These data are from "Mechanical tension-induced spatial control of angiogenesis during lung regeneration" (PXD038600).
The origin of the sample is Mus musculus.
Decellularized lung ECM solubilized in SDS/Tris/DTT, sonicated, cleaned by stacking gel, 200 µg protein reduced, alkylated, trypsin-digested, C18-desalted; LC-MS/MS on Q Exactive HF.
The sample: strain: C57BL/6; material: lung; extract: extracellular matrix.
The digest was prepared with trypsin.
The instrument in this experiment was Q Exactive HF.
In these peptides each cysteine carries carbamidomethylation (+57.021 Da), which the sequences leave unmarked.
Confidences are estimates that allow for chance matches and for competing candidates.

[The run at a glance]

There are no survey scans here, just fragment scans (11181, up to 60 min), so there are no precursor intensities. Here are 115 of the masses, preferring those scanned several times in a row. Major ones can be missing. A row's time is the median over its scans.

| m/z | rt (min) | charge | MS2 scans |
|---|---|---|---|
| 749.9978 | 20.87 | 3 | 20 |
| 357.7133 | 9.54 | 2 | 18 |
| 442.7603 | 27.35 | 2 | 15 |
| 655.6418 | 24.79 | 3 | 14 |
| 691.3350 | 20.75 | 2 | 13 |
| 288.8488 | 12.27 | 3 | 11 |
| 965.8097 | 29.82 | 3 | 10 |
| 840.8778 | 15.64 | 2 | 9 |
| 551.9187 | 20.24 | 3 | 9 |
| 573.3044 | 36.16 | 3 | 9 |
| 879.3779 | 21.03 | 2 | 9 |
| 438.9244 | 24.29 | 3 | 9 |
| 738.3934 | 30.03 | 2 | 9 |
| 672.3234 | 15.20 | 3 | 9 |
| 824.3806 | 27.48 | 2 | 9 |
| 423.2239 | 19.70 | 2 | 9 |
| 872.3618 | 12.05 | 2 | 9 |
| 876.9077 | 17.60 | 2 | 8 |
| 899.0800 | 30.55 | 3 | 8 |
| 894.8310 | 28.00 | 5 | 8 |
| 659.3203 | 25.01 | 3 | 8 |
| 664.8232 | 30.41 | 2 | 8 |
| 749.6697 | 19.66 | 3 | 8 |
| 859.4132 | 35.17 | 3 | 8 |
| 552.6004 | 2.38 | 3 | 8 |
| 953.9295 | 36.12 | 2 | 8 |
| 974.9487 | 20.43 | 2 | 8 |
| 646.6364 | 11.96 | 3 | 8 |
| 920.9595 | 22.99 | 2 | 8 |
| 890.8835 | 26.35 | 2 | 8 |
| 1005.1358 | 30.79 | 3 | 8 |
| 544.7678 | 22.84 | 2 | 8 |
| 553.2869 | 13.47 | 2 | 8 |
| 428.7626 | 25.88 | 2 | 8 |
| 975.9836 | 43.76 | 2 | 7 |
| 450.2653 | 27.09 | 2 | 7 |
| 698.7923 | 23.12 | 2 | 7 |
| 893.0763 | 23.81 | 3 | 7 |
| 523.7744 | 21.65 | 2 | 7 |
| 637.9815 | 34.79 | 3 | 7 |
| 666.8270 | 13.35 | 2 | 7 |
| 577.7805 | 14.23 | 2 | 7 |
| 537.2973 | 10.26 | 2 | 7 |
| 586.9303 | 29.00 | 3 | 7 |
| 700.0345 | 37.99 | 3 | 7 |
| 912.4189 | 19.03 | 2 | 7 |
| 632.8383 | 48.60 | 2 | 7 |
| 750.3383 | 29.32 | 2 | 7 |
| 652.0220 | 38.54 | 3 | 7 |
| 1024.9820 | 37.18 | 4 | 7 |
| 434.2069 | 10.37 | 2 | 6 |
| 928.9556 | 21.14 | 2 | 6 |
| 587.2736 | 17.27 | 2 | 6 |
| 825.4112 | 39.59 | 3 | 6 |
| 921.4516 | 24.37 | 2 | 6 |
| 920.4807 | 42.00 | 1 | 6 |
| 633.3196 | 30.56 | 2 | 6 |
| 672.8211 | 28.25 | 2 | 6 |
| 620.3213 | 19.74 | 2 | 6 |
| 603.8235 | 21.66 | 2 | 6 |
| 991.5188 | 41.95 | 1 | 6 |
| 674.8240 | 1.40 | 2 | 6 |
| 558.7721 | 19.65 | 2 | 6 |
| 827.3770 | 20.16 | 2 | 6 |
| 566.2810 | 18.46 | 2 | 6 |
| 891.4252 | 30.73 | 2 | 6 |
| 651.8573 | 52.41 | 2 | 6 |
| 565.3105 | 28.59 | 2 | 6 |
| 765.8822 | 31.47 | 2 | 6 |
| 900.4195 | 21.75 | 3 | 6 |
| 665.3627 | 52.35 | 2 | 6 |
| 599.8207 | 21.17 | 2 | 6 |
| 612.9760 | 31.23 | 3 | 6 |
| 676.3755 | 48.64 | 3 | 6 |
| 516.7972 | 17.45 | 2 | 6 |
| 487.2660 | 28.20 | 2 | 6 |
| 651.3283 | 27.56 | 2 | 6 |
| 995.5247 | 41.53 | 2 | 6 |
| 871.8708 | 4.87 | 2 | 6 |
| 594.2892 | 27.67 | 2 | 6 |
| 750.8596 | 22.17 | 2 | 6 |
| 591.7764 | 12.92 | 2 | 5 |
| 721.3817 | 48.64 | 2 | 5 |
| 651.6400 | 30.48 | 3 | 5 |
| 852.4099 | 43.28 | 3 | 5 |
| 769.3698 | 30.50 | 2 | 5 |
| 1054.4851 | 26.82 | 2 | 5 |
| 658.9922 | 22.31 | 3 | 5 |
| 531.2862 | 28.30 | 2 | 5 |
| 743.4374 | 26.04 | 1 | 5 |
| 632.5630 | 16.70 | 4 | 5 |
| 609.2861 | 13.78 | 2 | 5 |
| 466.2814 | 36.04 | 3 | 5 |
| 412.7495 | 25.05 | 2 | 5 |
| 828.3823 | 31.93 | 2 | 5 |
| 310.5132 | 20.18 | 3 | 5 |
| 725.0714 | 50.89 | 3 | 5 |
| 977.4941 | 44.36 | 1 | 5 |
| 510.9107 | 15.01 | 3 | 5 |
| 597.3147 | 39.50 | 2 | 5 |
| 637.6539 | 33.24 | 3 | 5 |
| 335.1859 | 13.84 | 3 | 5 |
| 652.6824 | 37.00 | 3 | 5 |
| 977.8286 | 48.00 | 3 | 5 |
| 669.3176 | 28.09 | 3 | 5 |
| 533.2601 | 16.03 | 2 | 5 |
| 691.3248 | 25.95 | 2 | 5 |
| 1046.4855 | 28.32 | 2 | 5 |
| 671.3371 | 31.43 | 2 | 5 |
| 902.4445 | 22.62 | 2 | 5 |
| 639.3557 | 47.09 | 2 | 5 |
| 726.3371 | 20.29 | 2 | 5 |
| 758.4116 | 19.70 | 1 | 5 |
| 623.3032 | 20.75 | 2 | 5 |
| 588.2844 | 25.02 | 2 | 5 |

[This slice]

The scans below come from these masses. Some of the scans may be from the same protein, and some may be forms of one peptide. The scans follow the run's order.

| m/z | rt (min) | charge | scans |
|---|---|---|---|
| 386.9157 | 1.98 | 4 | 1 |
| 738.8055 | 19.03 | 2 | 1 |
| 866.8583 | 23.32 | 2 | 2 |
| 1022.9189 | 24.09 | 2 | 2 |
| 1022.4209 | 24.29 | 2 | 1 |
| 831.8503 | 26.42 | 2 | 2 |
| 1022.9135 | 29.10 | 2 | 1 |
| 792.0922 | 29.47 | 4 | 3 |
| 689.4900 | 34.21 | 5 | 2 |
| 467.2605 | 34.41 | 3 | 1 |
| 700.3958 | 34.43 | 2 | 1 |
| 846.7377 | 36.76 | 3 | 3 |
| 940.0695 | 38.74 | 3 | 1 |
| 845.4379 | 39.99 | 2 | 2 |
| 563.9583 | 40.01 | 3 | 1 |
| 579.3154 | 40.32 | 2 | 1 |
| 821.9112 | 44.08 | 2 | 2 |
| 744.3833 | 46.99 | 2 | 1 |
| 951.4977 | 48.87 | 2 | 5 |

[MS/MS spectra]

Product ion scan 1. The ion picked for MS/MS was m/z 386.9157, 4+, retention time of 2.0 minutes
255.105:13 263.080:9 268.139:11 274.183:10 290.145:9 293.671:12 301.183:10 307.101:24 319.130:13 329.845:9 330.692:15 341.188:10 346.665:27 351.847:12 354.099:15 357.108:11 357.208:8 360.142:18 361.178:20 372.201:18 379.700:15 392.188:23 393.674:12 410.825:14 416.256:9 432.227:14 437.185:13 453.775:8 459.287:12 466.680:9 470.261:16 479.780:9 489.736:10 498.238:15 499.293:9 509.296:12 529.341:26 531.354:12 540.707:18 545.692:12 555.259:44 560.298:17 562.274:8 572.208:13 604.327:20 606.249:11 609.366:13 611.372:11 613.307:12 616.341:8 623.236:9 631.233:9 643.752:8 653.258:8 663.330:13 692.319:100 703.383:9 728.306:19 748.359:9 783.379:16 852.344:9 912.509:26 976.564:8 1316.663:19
Interpretation: LQGSCFCHGHADR (confidence 99%)
Peaks accounted for: 290.145 y2, 361.178 y3, 498.238 y4, 555.259 y5, 692.319 y6, 346.665 y6(2+), 852.344 y7

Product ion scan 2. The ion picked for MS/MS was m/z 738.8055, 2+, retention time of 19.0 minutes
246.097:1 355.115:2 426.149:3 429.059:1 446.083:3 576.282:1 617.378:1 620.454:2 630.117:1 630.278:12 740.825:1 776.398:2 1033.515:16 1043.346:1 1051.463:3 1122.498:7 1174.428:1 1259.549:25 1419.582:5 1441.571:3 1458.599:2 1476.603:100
Interpretation: GCHACDCSILGAR (confidence 99%)
Peaks accounted for: 776.398 y7, 1051.463 y9, 1122.498 y10, 1259.549 y11, 630.278 y11(2+), 1419.582 y12, 355.115 b3, 426.149 b4, 1174.428 b10, 1043.346 b9-H2O, 1476.603 prec

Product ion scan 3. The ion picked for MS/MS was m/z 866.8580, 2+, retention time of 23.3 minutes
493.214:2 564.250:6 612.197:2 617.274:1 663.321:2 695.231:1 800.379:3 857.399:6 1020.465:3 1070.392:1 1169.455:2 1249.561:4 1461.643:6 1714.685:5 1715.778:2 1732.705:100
Interpretation: (pyro)-QCPDQTYGHVATGCR (confidence 99%)
Peaks accounted for: 493.214 y4, 564.250 y5, 663.321 y6, 800.379 y7, 857.399 y8, 1020.465 y9, 1249.561 y11, 1461.643 y13, 612.197 b5, 1070.392 b9, 1169.455 b10, 695.231 b6-H2O, 1732.705 prec

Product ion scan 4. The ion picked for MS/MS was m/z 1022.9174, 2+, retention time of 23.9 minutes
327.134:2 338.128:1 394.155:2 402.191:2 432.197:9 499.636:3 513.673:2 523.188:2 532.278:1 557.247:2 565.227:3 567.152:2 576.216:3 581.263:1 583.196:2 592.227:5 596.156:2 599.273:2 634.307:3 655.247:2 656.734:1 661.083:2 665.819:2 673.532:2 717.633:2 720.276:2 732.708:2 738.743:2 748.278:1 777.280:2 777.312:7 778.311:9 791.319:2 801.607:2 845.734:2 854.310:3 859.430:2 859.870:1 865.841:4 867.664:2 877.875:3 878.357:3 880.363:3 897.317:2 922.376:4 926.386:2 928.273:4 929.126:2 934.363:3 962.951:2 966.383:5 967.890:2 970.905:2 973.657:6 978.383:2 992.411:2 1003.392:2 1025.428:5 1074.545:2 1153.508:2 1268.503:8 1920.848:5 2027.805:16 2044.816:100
Interpretation: NSLSSQCN(deam)QFTGQCPCR (confidence 80%); NSLSSQCNQ(deam)FTGQCPCR (confidence 10%)
Peaks accounted for, assuming the first: 432.197 y3, 592.227 y4, 720.276 y5, 878.357 y7, 1025.428 y8, 1153.508 y9, 865.841 y14(2+), 922.376 y15(2+), 402.191 b4, 777.312 b7, 1268.503 b11, 599.273 b6-H2O, 1003.392 b9-NH3, 2044.816 prec

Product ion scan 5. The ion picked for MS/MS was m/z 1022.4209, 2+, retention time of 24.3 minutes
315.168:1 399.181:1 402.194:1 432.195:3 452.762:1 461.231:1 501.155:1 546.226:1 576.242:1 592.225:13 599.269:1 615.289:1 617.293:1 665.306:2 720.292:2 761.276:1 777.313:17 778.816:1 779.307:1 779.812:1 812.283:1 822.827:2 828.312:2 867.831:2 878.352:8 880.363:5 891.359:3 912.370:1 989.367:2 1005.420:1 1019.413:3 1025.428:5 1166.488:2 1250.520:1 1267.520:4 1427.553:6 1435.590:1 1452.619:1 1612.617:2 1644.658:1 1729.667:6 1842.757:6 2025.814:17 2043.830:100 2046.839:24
Interpretation: NSLSSQCNQFTGQCPCR (confidence 99%)
Peaks accounted for: 432.195 y3, 592.225 y4, 720.292 y5, 878.352 y7, 1025.428 y8, 1427.553 y11, 1729.667 y14, 1842.757 y15, 315.168 b3, 402.194 b4, 617.293 b6, 777.313 b7, 891.359 b8, 1019.413 b9, 1166.488 b10, 1267.520 b11, 1452.619 b13, 1612.617 b14, 599.269 b6-H2O, 1250.520 b11-NH3, 1435.590 b13-NH3, 2043.830 prec

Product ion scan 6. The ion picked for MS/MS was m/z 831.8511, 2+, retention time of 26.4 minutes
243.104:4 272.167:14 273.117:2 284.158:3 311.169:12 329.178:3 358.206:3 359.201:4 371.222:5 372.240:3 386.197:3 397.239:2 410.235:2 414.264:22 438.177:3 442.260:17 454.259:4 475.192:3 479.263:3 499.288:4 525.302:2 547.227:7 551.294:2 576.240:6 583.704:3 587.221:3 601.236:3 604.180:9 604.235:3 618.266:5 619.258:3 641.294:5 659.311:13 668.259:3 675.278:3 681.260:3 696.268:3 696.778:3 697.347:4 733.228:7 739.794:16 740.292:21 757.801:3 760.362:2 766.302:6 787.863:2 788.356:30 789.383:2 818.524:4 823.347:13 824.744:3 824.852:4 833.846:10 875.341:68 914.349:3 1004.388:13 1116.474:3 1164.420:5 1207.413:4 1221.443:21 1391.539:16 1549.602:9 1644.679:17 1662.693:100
Interpretation: LASGLGCEPCACDPR (confidence 99%)
Peaks accounted for: 272.167 y2, 547.227 y4, 618.266 y5, 875.341 y7, 438.177 y7(2+), 1004.388 y8, 1164.420 y9, 1221.443 y10, 696.268 y12(2+), 739.794 y13(2+), 1549.602 y14, 329.178 b4, 442.260 b5, 499.288 b6, 659.311 b7, 788.356 b8, 1116.474 b11, 1391.539 b13, 601.236 y5-NH3, 766.302 y14-H2O(2+), 311.169 b4-H2O, 641.294 b7-H2O, 760.362 a8, 823.347 prec-NH3(2+), 1662.693 prec, 604.180 int(PCACD), 740.292 y13(2+) iso1

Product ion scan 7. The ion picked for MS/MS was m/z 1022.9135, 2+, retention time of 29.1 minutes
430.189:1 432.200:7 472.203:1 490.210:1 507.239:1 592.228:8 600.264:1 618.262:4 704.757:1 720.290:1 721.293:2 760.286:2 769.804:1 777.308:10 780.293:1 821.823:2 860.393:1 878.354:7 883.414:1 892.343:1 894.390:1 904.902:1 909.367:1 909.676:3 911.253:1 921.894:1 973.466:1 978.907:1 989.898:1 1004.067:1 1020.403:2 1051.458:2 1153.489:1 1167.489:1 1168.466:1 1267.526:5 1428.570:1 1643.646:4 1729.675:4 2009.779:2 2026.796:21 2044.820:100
Compared with scan 5, this peptide measures about 0.99 Da heavier. Recurring here: that scan's y3, y4, y5, y7 and y14. Moved by the same mass: scan 5's b8 to 892.343, b9 to 1020.403, b10 to 1167.489.
Interpretation: N(deam)SLSSQCNQFTGQCPCR (confidence 98%)
Peaks accounted for: 432.200 y3, 592.228 y4, 720.290 y5, 777.308 y6, 878.354 y7, 1153.489 y9, 1267.526 y10, 821.823 y13(2+), 1729.675 y14, 921.894 y15(2+), 490.210 b5, 618.262 b6, 892.343 b8, 1020.403 b9, 1167.489 b10, 769.804 y12-NH3(2+), 472.203 b5-H2O, 600.264 b6-H2O, 760.286 b7-H2O, 2044.820 prec

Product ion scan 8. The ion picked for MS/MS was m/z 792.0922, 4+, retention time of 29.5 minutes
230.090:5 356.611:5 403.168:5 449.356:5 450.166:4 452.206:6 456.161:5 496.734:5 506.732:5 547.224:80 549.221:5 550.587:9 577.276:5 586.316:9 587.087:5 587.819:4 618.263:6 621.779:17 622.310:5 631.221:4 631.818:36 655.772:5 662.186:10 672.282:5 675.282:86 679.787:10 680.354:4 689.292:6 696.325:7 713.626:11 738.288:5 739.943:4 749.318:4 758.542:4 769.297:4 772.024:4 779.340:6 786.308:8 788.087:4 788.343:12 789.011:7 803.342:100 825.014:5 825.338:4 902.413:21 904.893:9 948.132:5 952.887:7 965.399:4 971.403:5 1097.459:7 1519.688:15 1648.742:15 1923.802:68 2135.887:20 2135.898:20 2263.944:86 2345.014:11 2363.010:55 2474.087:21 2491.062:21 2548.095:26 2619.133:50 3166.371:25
Interpretation: RPSAPIHETCIPCECDPDGAVQGAPCDR (confidence 90%)
Peaks accounted for: 547.224 y4, 618.263 y5, 675.282 y6, 803.342 y7, 902.413 y8, 621.779 y12(2+), 971.403 y26(3+), 631.818 b11(2+), 1519.688 b13, 1648.742 b14, 904.893 b15(2+), 1923.802 b16, 2135.898 b18, 2263.944 b20, 2363.010 b21, 788.343 b21(3+), 2491.062 b22, 2548.095 b23, 2619.133 b24, 786.308 y7-NH3, 506.732 y10-H2O(2+), 2345.014 b21-H2O, 662.186 int(PCECD)

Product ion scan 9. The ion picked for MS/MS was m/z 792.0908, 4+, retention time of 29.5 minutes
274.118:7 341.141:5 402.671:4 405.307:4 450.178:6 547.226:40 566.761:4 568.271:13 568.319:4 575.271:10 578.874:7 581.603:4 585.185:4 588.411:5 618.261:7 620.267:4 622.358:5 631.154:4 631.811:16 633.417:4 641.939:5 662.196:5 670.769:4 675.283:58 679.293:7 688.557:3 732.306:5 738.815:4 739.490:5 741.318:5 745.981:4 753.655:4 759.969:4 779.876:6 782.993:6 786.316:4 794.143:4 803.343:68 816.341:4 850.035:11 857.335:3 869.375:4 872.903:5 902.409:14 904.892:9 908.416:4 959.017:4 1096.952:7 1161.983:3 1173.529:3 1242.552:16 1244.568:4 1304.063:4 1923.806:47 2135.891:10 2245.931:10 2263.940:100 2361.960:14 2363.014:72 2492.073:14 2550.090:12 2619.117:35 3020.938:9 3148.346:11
Same precursor as scan 8 and at about the same time. The peaks in common include that scan's b20, b21, b24, y4, y5, y6, y7 and y8.
Interpretation: RPSAPIHETCIPCECDPDGAVQGAPCDR (confidence 90%)
Peaks accounted for: 450.178 y3, 547.226 y4, 274.118 y4(2+), 618.261 y5, 675.283 y6, 803.343 y7, 902.409 y8, 1242.552 y12, 679.293 y13(2+), 622.358 b6, 575.271 b10(2+), 631.811 b11(2+), 904.892 b15(2+), 1923.806 b16, 641.939 b16(3+), 2135.891 b18, 1096.952 b19(2+), 2263.940 b20, 2363.014 b21, 850.035 b23(3+), 2619.117 b24, 786.316 y7-NH3, 670.769 y13-NH3(2+), 566.761 b10-NH3(2+), 2245.931 b20-H2O, 341.141 int(PDGA), 568.271 int(PDGAVQ)

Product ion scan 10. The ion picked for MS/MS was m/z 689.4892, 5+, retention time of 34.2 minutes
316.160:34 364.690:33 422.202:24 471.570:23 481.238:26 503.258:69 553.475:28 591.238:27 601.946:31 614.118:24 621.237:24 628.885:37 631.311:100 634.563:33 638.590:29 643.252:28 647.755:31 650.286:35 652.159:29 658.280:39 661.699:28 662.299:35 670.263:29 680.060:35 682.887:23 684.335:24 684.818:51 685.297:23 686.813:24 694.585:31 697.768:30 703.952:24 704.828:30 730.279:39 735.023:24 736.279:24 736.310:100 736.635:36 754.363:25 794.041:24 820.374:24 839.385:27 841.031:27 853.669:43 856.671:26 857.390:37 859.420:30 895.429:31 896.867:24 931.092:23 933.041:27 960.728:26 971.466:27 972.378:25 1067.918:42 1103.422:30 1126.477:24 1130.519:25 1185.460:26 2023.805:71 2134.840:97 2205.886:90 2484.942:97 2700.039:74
Interpretation: GHCDRYPVCVACHSCFQAYDTDLQEQAR (confidence 90%)
Peaks accounted for: 503.258 y4, 631.311 y5, 316.160 y5(2+), 859.420 y7, 658.280 b11(2+), 2134.840 b17, 1067.918 b17(2+), 2205.886 b18, 2700.039 b22

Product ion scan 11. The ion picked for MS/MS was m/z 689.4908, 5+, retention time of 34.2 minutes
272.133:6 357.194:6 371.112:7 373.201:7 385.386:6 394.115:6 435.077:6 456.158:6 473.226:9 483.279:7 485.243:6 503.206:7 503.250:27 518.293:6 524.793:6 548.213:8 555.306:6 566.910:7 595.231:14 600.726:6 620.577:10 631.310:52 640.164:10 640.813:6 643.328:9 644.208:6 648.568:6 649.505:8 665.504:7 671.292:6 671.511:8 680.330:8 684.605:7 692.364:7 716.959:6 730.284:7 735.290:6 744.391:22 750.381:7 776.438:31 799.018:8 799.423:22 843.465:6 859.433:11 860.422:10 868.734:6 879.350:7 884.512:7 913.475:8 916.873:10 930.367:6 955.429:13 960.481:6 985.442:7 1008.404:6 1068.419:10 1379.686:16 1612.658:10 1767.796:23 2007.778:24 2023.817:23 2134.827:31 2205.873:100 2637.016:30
Same precursor as scan 10 and at about the same time. The peaks in common include scan 10's b17, b18, y4, y5 and y7.
Interpretation: GHCDRYPVCVACHSCFQAYDTDLQEQAR (confidence 90%)
Peaks accounted for: 503.250 y4, 631.310 y5, 744.391 y6, 859.433 y7, 960.481 y8, 985.442 b8, 1612.658 b13, 930.367 b15(2+), 620.577 b15(3+), 2134.827 b17, 2205.873 b18, 357.194 y3-NH3, 485.243 y4-H2O, 595.231 int(CDRY)

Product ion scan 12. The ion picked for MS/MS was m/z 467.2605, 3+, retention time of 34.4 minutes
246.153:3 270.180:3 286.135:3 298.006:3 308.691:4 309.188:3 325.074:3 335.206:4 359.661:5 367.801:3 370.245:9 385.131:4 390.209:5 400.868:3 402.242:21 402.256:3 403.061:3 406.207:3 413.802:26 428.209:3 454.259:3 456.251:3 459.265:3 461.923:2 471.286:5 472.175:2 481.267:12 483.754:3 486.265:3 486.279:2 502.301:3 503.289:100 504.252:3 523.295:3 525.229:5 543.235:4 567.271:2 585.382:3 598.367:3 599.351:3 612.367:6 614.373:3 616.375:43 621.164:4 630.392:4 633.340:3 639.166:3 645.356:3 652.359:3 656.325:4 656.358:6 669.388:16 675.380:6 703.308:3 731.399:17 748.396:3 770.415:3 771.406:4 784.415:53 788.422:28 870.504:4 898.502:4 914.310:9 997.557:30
Interpretation: KIQELGDITNLR (confidence 90%)
Peaks accounted for: 402.242 y3, 503.289 y4, 616.375 y5, 308.691 y5(2+), 731.399 y6, 788.422 y7, 370.245 b3, 612.367 b5, 669.388 b6, 784.415 b7, 486.265 y4-NH3, 598.367 y5-H2O, 599.351 y5-NH3, 770.415 y7-H2O, 652.359 b6-NH3, 428.209 int(QELG)

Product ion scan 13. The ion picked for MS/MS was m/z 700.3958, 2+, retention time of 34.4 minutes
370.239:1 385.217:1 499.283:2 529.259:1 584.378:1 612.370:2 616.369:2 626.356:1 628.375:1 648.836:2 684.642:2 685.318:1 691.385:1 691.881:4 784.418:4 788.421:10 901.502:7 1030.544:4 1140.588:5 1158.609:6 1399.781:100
Same neutral mass as scan 12, in a different charge state and at about the same time. Recurring here: that scan's b3, b5, b7, y5 and y7.
Interpretation: KIQELGDITNLR (confidence 90%)
Peaks accounted for: 616.369 y5, 788.421 y7, 901.502 y8, 1030.544 y9, 1158.609 y10, 370.239 b3, 499.283 b4, 612.370 b5, 784.418 b7, 385.217 y3-NH3, 1140.588 y10-H2O, 691.385 prec-H2O(2+), 691.881 prec-NH3(2+), 1399.781 prec

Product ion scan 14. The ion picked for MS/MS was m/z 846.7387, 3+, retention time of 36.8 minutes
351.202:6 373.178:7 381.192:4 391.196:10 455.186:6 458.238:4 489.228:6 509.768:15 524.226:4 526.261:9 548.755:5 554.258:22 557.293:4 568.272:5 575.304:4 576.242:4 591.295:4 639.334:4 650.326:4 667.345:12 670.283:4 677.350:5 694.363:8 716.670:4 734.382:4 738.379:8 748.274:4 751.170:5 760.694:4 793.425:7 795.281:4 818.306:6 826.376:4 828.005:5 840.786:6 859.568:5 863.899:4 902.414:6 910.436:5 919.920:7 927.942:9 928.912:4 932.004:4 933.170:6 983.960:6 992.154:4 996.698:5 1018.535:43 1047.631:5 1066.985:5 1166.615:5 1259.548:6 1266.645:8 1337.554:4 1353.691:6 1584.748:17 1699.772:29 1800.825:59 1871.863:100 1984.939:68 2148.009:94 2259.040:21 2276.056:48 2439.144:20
Interpretation: VYQYLATDCASTFPQVHQGQPK (confidence 99%)
Peaks accounted for: 694.363 y6, 793.425 y7, 1018.535 y9, 509.768 y9(2+), 1266.645 y11, 1353.691 y12, 677.350 y12(2+), 1584.748 y14, 1699.772 y15, 1800.825 y16, 1871.863 y17, 1984.939 y18, 2148.009 y19, 716.670 y19(3+), 2276.056 y20, 2439.144 y21, 391.196 b3, 554.258 b4, 667.345 b5, 738.379 b6, 983.960 y18-H2O(2+), 2259.040 y20-NH3, 650.326 b5-NH3, 526.261 a4, 568.272 int(YQYL)

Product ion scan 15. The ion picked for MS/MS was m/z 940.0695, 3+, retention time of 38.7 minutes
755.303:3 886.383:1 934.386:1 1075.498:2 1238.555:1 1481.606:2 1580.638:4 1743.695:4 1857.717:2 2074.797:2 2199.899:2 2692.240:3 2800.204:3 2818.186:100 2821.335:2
Relative to scan 10, this peptide measures about 625.22 Da lighter. Shifted by that mass, divided by the ion's charge: scan 10's b17(2+) to 755.303 (b12(2+) here), b18 to 1580.638 (b13 here), b22 to 2074.797 (b17 here).
Interpretation: YPVCVACHSCFQAYDTDLQEQAR (confidence 60%)
Peaks accounted for: 1075.498 y9, 1238.555 y10, 2199.899 y18, 755.303 b12(2+), 1580.638 b13, 1743.695 b14, 2074.797 b17, 934.386 prec-NH3(3+), 2818.186 prec

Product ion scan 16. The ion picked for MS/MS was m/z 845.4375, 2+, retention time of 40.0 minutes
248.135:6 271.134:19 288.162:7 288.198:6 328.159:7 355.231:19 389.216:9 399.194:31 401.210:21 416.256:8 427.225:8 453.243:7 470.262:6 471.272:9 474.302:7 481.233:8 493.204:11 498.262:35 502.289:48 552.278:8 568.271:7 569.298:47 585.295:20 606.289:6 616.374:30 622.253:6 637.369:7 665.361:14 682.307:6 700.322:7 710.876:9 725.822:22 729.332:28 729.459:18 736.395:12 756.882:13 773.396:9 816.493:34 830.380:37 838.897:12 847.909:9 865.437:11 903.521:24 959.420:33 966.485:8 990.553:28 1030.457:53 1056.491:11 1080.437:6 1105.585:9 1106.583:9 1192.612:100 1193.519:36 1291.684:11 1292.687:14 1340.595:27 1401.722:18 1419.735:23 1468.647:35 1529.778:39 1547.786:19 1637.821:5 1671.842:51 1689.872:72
Interpretation: AAQQVSDSSSLLSQLR (confidence 99%)
Peaks accounted for: 288.198 y2, 416.256 y3, 616.374 y5, 729.459 y6, 816.493 y7, 903.521 y8, 990.553 y9, 1105.585 y10, 1192.612 y11, 1291.684 y12, 1419.735 y13, 1547.786 y14, 271.134 b3, 399.194 b4, 498.262 b5, 585.295 b6, 700.322 b7, 1401.722 y13-H2O, 1529.778 y14-H2O, 481.233 b5-NH3, 568.271 b6-NH3, 682.307 b7-H2O, 1056.491 b11-H2O, 1689.872 prec, 328.159 int(AQQ), 427.225 int(AQQV), 1106.583 y10 iso1, 1292.687 y12 iso1

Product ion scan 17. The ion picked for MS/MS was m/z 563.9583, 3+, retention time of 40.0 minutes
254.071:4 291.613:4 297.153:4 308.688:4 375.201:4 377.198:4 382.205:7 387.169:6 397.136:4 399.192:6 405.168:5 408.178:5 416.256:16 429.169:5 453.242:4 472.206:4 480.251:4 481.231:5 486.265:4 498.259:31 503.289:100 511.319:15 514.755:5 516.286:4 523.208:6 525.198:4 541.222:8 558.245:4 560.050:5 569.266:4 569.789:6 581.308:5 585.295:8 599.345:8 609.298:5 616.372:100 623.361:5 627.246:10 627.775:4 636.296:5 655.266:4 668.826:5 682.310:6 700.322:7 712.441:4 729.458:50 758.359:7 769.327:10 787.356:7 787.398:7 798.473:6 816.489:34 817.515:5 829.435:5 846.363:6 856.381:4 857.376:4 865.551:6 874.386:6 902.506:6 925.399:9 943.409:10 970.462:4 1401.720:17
The same neutral mass as scan 16, at another charge and at about the same time. Shared peaks include that scan's b4, b5, b6, b7, y3, y5, y6 and y7.
Interpretation: AAQQVSDSSSLLSQLR (confidence 99%)
Peaks accounted for: 416.256 y3, 503.289 y4, 616.372 y5, 308.688 y5(2+), 729.458 y6, 816.489 y7, 399.192 b4, 498.259 b5, 585.295 b6, 700.322 b7, 787.356 b8, 874.386 b9, 486.265 y4-NH3, 599.345 y5-NH3, 712.441 y6-NH3, 798.473 y7-H2O, 1401.720 y13-H2O, 480.251 b5-H2O, 481.231 b5-NH3, 682.310 b7-H2O, 769.327 b8-H2O, 856.381 b9-H2O, 857.376 b9-NH3, 943.409 b10-H2O

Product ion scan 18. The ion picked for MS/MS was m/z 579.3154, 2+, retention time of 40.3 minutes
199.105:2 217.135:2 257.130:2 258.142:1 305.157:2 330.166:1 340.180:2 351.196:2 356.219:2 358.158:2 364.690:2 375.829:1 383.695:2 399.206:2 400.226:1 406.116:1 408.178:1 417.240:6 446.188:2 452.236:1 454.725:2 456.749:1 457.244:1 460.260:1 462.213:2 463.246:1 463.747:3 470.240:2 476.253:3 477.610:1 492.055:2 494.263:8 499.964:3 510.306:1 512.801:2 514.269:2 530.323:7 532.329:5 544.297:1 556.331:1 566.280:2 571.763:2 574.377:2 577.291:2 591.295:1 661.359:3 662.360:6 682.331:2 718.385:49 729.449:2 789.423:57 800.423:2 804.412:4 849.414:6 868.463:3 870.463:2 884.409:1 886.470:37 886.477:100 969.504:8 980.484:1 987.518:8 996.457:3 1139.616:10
Interpretation: GLTPAGMLIER (confidence 99%)
Peaks accounted for: 417.240 y3, 530.323 y4, 661.359 y5, 718.385 y6, 789.423 y7, 886.477 y8, 987.518 y9, 494.263 y9(2+), 868.463 y8-H2O, 969.504 y9-H2O, 351.196 b4-H2O, 199.105 int(TP), 470.240 int(PAGML)

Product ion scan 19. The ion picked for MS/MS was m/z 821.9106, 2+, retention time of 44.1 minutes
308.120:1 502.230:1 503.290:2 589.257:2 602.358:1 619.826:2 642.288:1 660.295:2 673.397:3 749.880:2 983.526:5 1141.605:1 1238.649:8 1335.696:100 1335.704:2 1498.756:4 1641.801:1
Interpretation: GSYPPSAYFAVSQLR (confidence 99%)
Peaks accounted for: 503.290 y4, 602.358 y5, 673.397 y6, 983.526 y8, 1141.605 y10, 1238.649 y11, 619.826 y11(2+), 1335.704 y12, 1498.756 y13, 749.880 y13(2+), 308.120 b3, 502.230 b5, 589.257 b6, 660.295 b7, 642.288 b7-H2O

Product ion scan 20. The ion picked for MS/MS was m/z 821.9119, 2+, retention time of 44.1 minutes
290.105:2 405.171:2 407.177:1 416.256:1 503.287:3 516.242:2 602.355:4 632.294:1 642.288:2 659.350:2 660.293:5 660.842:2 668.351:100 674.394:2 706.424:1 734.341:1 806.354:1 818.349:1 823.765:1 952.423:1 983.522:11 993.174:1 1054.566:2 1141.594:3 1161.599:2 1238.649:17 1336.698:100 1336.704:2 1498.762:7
Same precursor as scan 19 and at about the same time. The peaks in common include scan 19's b7, y4, y5, y8, y10, y11 and y13.
Interpretation: GSYPPSAYFAVSQLR (confidence 99%)
Peaks accounted for: 416.256 y3, 503.287 y4, 602.355 y5, 983.522 y8, 1054.566 y9, 1141.594 y10, 1238.649 y11, 668.351 y12(2+), 1498.762 y13, 405.171 b4, 660.293 b7, 659.350 y12-H2O(2+), 642.288 b7-H2O, 952.423 b9-H2O, 632.294 a7, 516.242 int(PPSAY)

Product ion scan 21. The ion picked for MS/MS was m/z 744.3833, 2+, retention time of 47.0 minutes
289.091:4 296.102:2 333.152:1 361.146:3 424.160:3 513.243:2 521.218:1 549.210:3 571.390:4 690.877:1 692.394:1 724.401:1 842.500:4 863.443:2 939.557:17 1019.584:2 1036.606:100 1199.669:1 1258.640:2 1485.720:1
Interpretation: GACYPPVGDLLIGR (confidence 90%)
Peaks accounted for: 571.390 y5, 842.500 y8, 939.557 y9, 1036.606 y10, 1199.669 y11, 289.091 b3, 549.210 b5, 1019.584 y10-NH3

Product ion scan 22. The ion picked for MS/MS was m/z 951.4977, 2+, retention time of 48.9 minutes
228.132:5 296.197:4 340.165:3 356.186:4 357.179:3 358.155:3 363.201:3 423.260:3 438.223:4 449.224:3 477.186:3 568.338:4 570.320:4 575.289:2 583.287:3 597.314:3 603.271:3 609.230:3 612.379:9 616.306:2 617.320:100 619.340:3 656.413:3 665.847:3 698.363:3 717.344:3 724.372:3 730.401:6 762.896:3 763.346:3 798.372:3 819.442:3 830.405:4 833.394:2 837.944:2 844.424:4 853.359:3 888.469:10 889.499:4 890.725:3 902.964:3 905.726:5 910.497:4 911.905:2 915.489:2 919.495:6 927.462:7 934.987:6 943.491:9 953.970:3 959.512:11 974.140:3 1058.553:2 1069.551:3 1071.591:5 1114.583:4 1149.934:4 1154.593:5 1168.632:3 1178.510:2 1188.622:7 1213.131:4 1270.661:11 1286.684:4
Interpretation: VQLNLM(ox)DLASAIPASQSK (confidence 90%)
Peaks accounted for: 449.224 y4, 617.320 y6, 730.401 y7, 888.469 y9, 959.512 y10, 724.372 y14(2+), 837.944 y16(2+), 228.132 b2, 568.338 b5, 830.405 b7, 943.491 b8, 1270.661 y13-CH4SO, 698.363 b6-NH3, 1154.593 b11-H2O, 915.489 a8, 919.495 prec-CH4SO(2+)

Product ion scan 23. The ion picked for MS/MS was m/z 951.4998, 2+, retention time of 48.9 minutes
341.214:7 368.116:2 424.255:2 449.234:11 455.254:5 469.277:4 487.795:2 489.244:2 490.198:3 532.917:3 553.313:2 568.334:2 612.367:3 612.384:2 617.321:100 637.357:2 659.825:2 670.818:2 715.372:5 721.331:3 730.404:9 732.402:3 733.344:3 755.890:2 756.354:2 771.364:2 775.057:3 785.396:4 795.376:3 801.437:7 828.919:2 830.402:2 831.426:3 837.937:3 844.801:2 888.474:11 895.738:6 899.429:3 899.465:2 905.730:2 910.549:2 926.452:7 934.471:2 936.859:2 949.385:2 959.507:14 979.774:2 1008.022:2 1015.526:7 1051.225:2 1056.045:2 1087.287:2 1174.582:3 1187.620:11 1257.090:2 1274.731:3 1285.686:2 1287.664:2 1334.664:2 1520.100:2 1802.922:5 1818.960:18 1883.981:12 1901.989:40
The same precursor as scan 22 and at about the same time. Shared peaks include that scan's b5, b7, y4, y6, y7, y9, y10 and y16(2+).
Interpretation: VQLNLM(ox)DLASAIPASQSK (confidence 99%)
Peaks accounted for: 449.234 y4, 617.321 y6, 730.404 y7, 801.437 y8, 888.474 y9, 959.507 y10, 1187.620 y12, 1334.664 y13, 837.937 y16(2+), 1802.922 y17, 341.214 b3, 455.254 b4, 568.334 b5, 715.372 b6, 830.402 b7, 1285.686 b12, 828.919 y16-H2O(2+), 926.452 b8-NH3, 1901.989 prec, 469.277 int(QLNL)

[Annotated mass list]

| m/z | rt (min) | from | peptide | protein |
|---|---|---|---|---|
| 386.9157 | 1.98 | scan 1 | LQGSCFCHGHADR | Lamb3 |
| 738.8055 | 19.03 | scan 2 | GCHACDCSILGAR | Lamb3 |
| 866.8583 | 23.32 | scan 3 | (pyro)-QCPDQTYGHVATGCR | Lamb3 |
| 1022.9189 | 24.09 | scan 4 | NSLSSQCN(deam)QFTGQCPCR (site uncertain) | Lamb3 |
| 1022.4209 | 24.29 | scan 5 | NSLSSQCNQFTGQCPCR | Lamb3 |
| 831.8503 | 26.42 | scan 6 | LASGLGCEPCACDPR | Lamb3 |
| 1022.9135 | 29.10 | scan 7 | N(deam)SLSSQCNQFTGQCPCR | Lamb3 |
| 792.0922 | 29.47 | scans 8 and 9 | RPSAPIHETCIPCECDPDGAVQGAPCDR | Lamb3 |
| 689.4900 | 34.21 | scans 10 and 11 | GHCDRYPVCVACHSCFQAYDTDLQEQAR | Lamb3 |
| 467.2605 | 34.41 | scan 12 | KIQELGDITNLR | Lamb3 |
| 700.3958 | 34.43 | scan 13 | KIQELGDITNLR | Lamb3 |
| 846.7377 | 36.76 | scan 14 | VYQYLATDCASTFPQVHQGQPK | Lamb3 |
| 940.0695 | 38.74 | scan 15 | YPVCVACHSCFQAYDTDLQEQAR (uncertain) | Lamb3, if the peptide is right |
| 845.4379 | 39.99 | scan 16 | AAQQVSDSSSLLSQLR | Lamb3 |
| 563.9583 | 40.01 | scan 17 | AAQQVSDSSSLLSQLR | Lamb3 |
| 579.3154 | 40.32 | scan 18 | GLTPAGMLIER | Lamb3 |
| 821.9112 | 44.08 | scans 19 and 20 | GSYPPSAYFAVSQLR | Lamb3 |
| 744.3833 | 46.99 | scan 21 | GACYPPVGDLLIGR | Lamb3 |
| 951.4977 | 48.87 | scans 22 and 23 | VQLNLM(ox)DLASAIPASQSK | Lamb3 |

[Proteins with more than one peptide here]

- Scans 1, 2, 3, 4, 5, 6, 7, 8, 9, 10, 11, 12, 13, 14, 16, 17, 18, 19, 20, 21, 22 and 23: 14 peptides of Laminin subunit beta-3 (Lamb3, Q61087). These scans cover residues 24-37, 125-135, 145-166, 189-218, 231-258, 364-391, 424-436, 469-500, 515-529, 567-594 and 725-740 of its 1168 residues. Scan 15 may belong here too.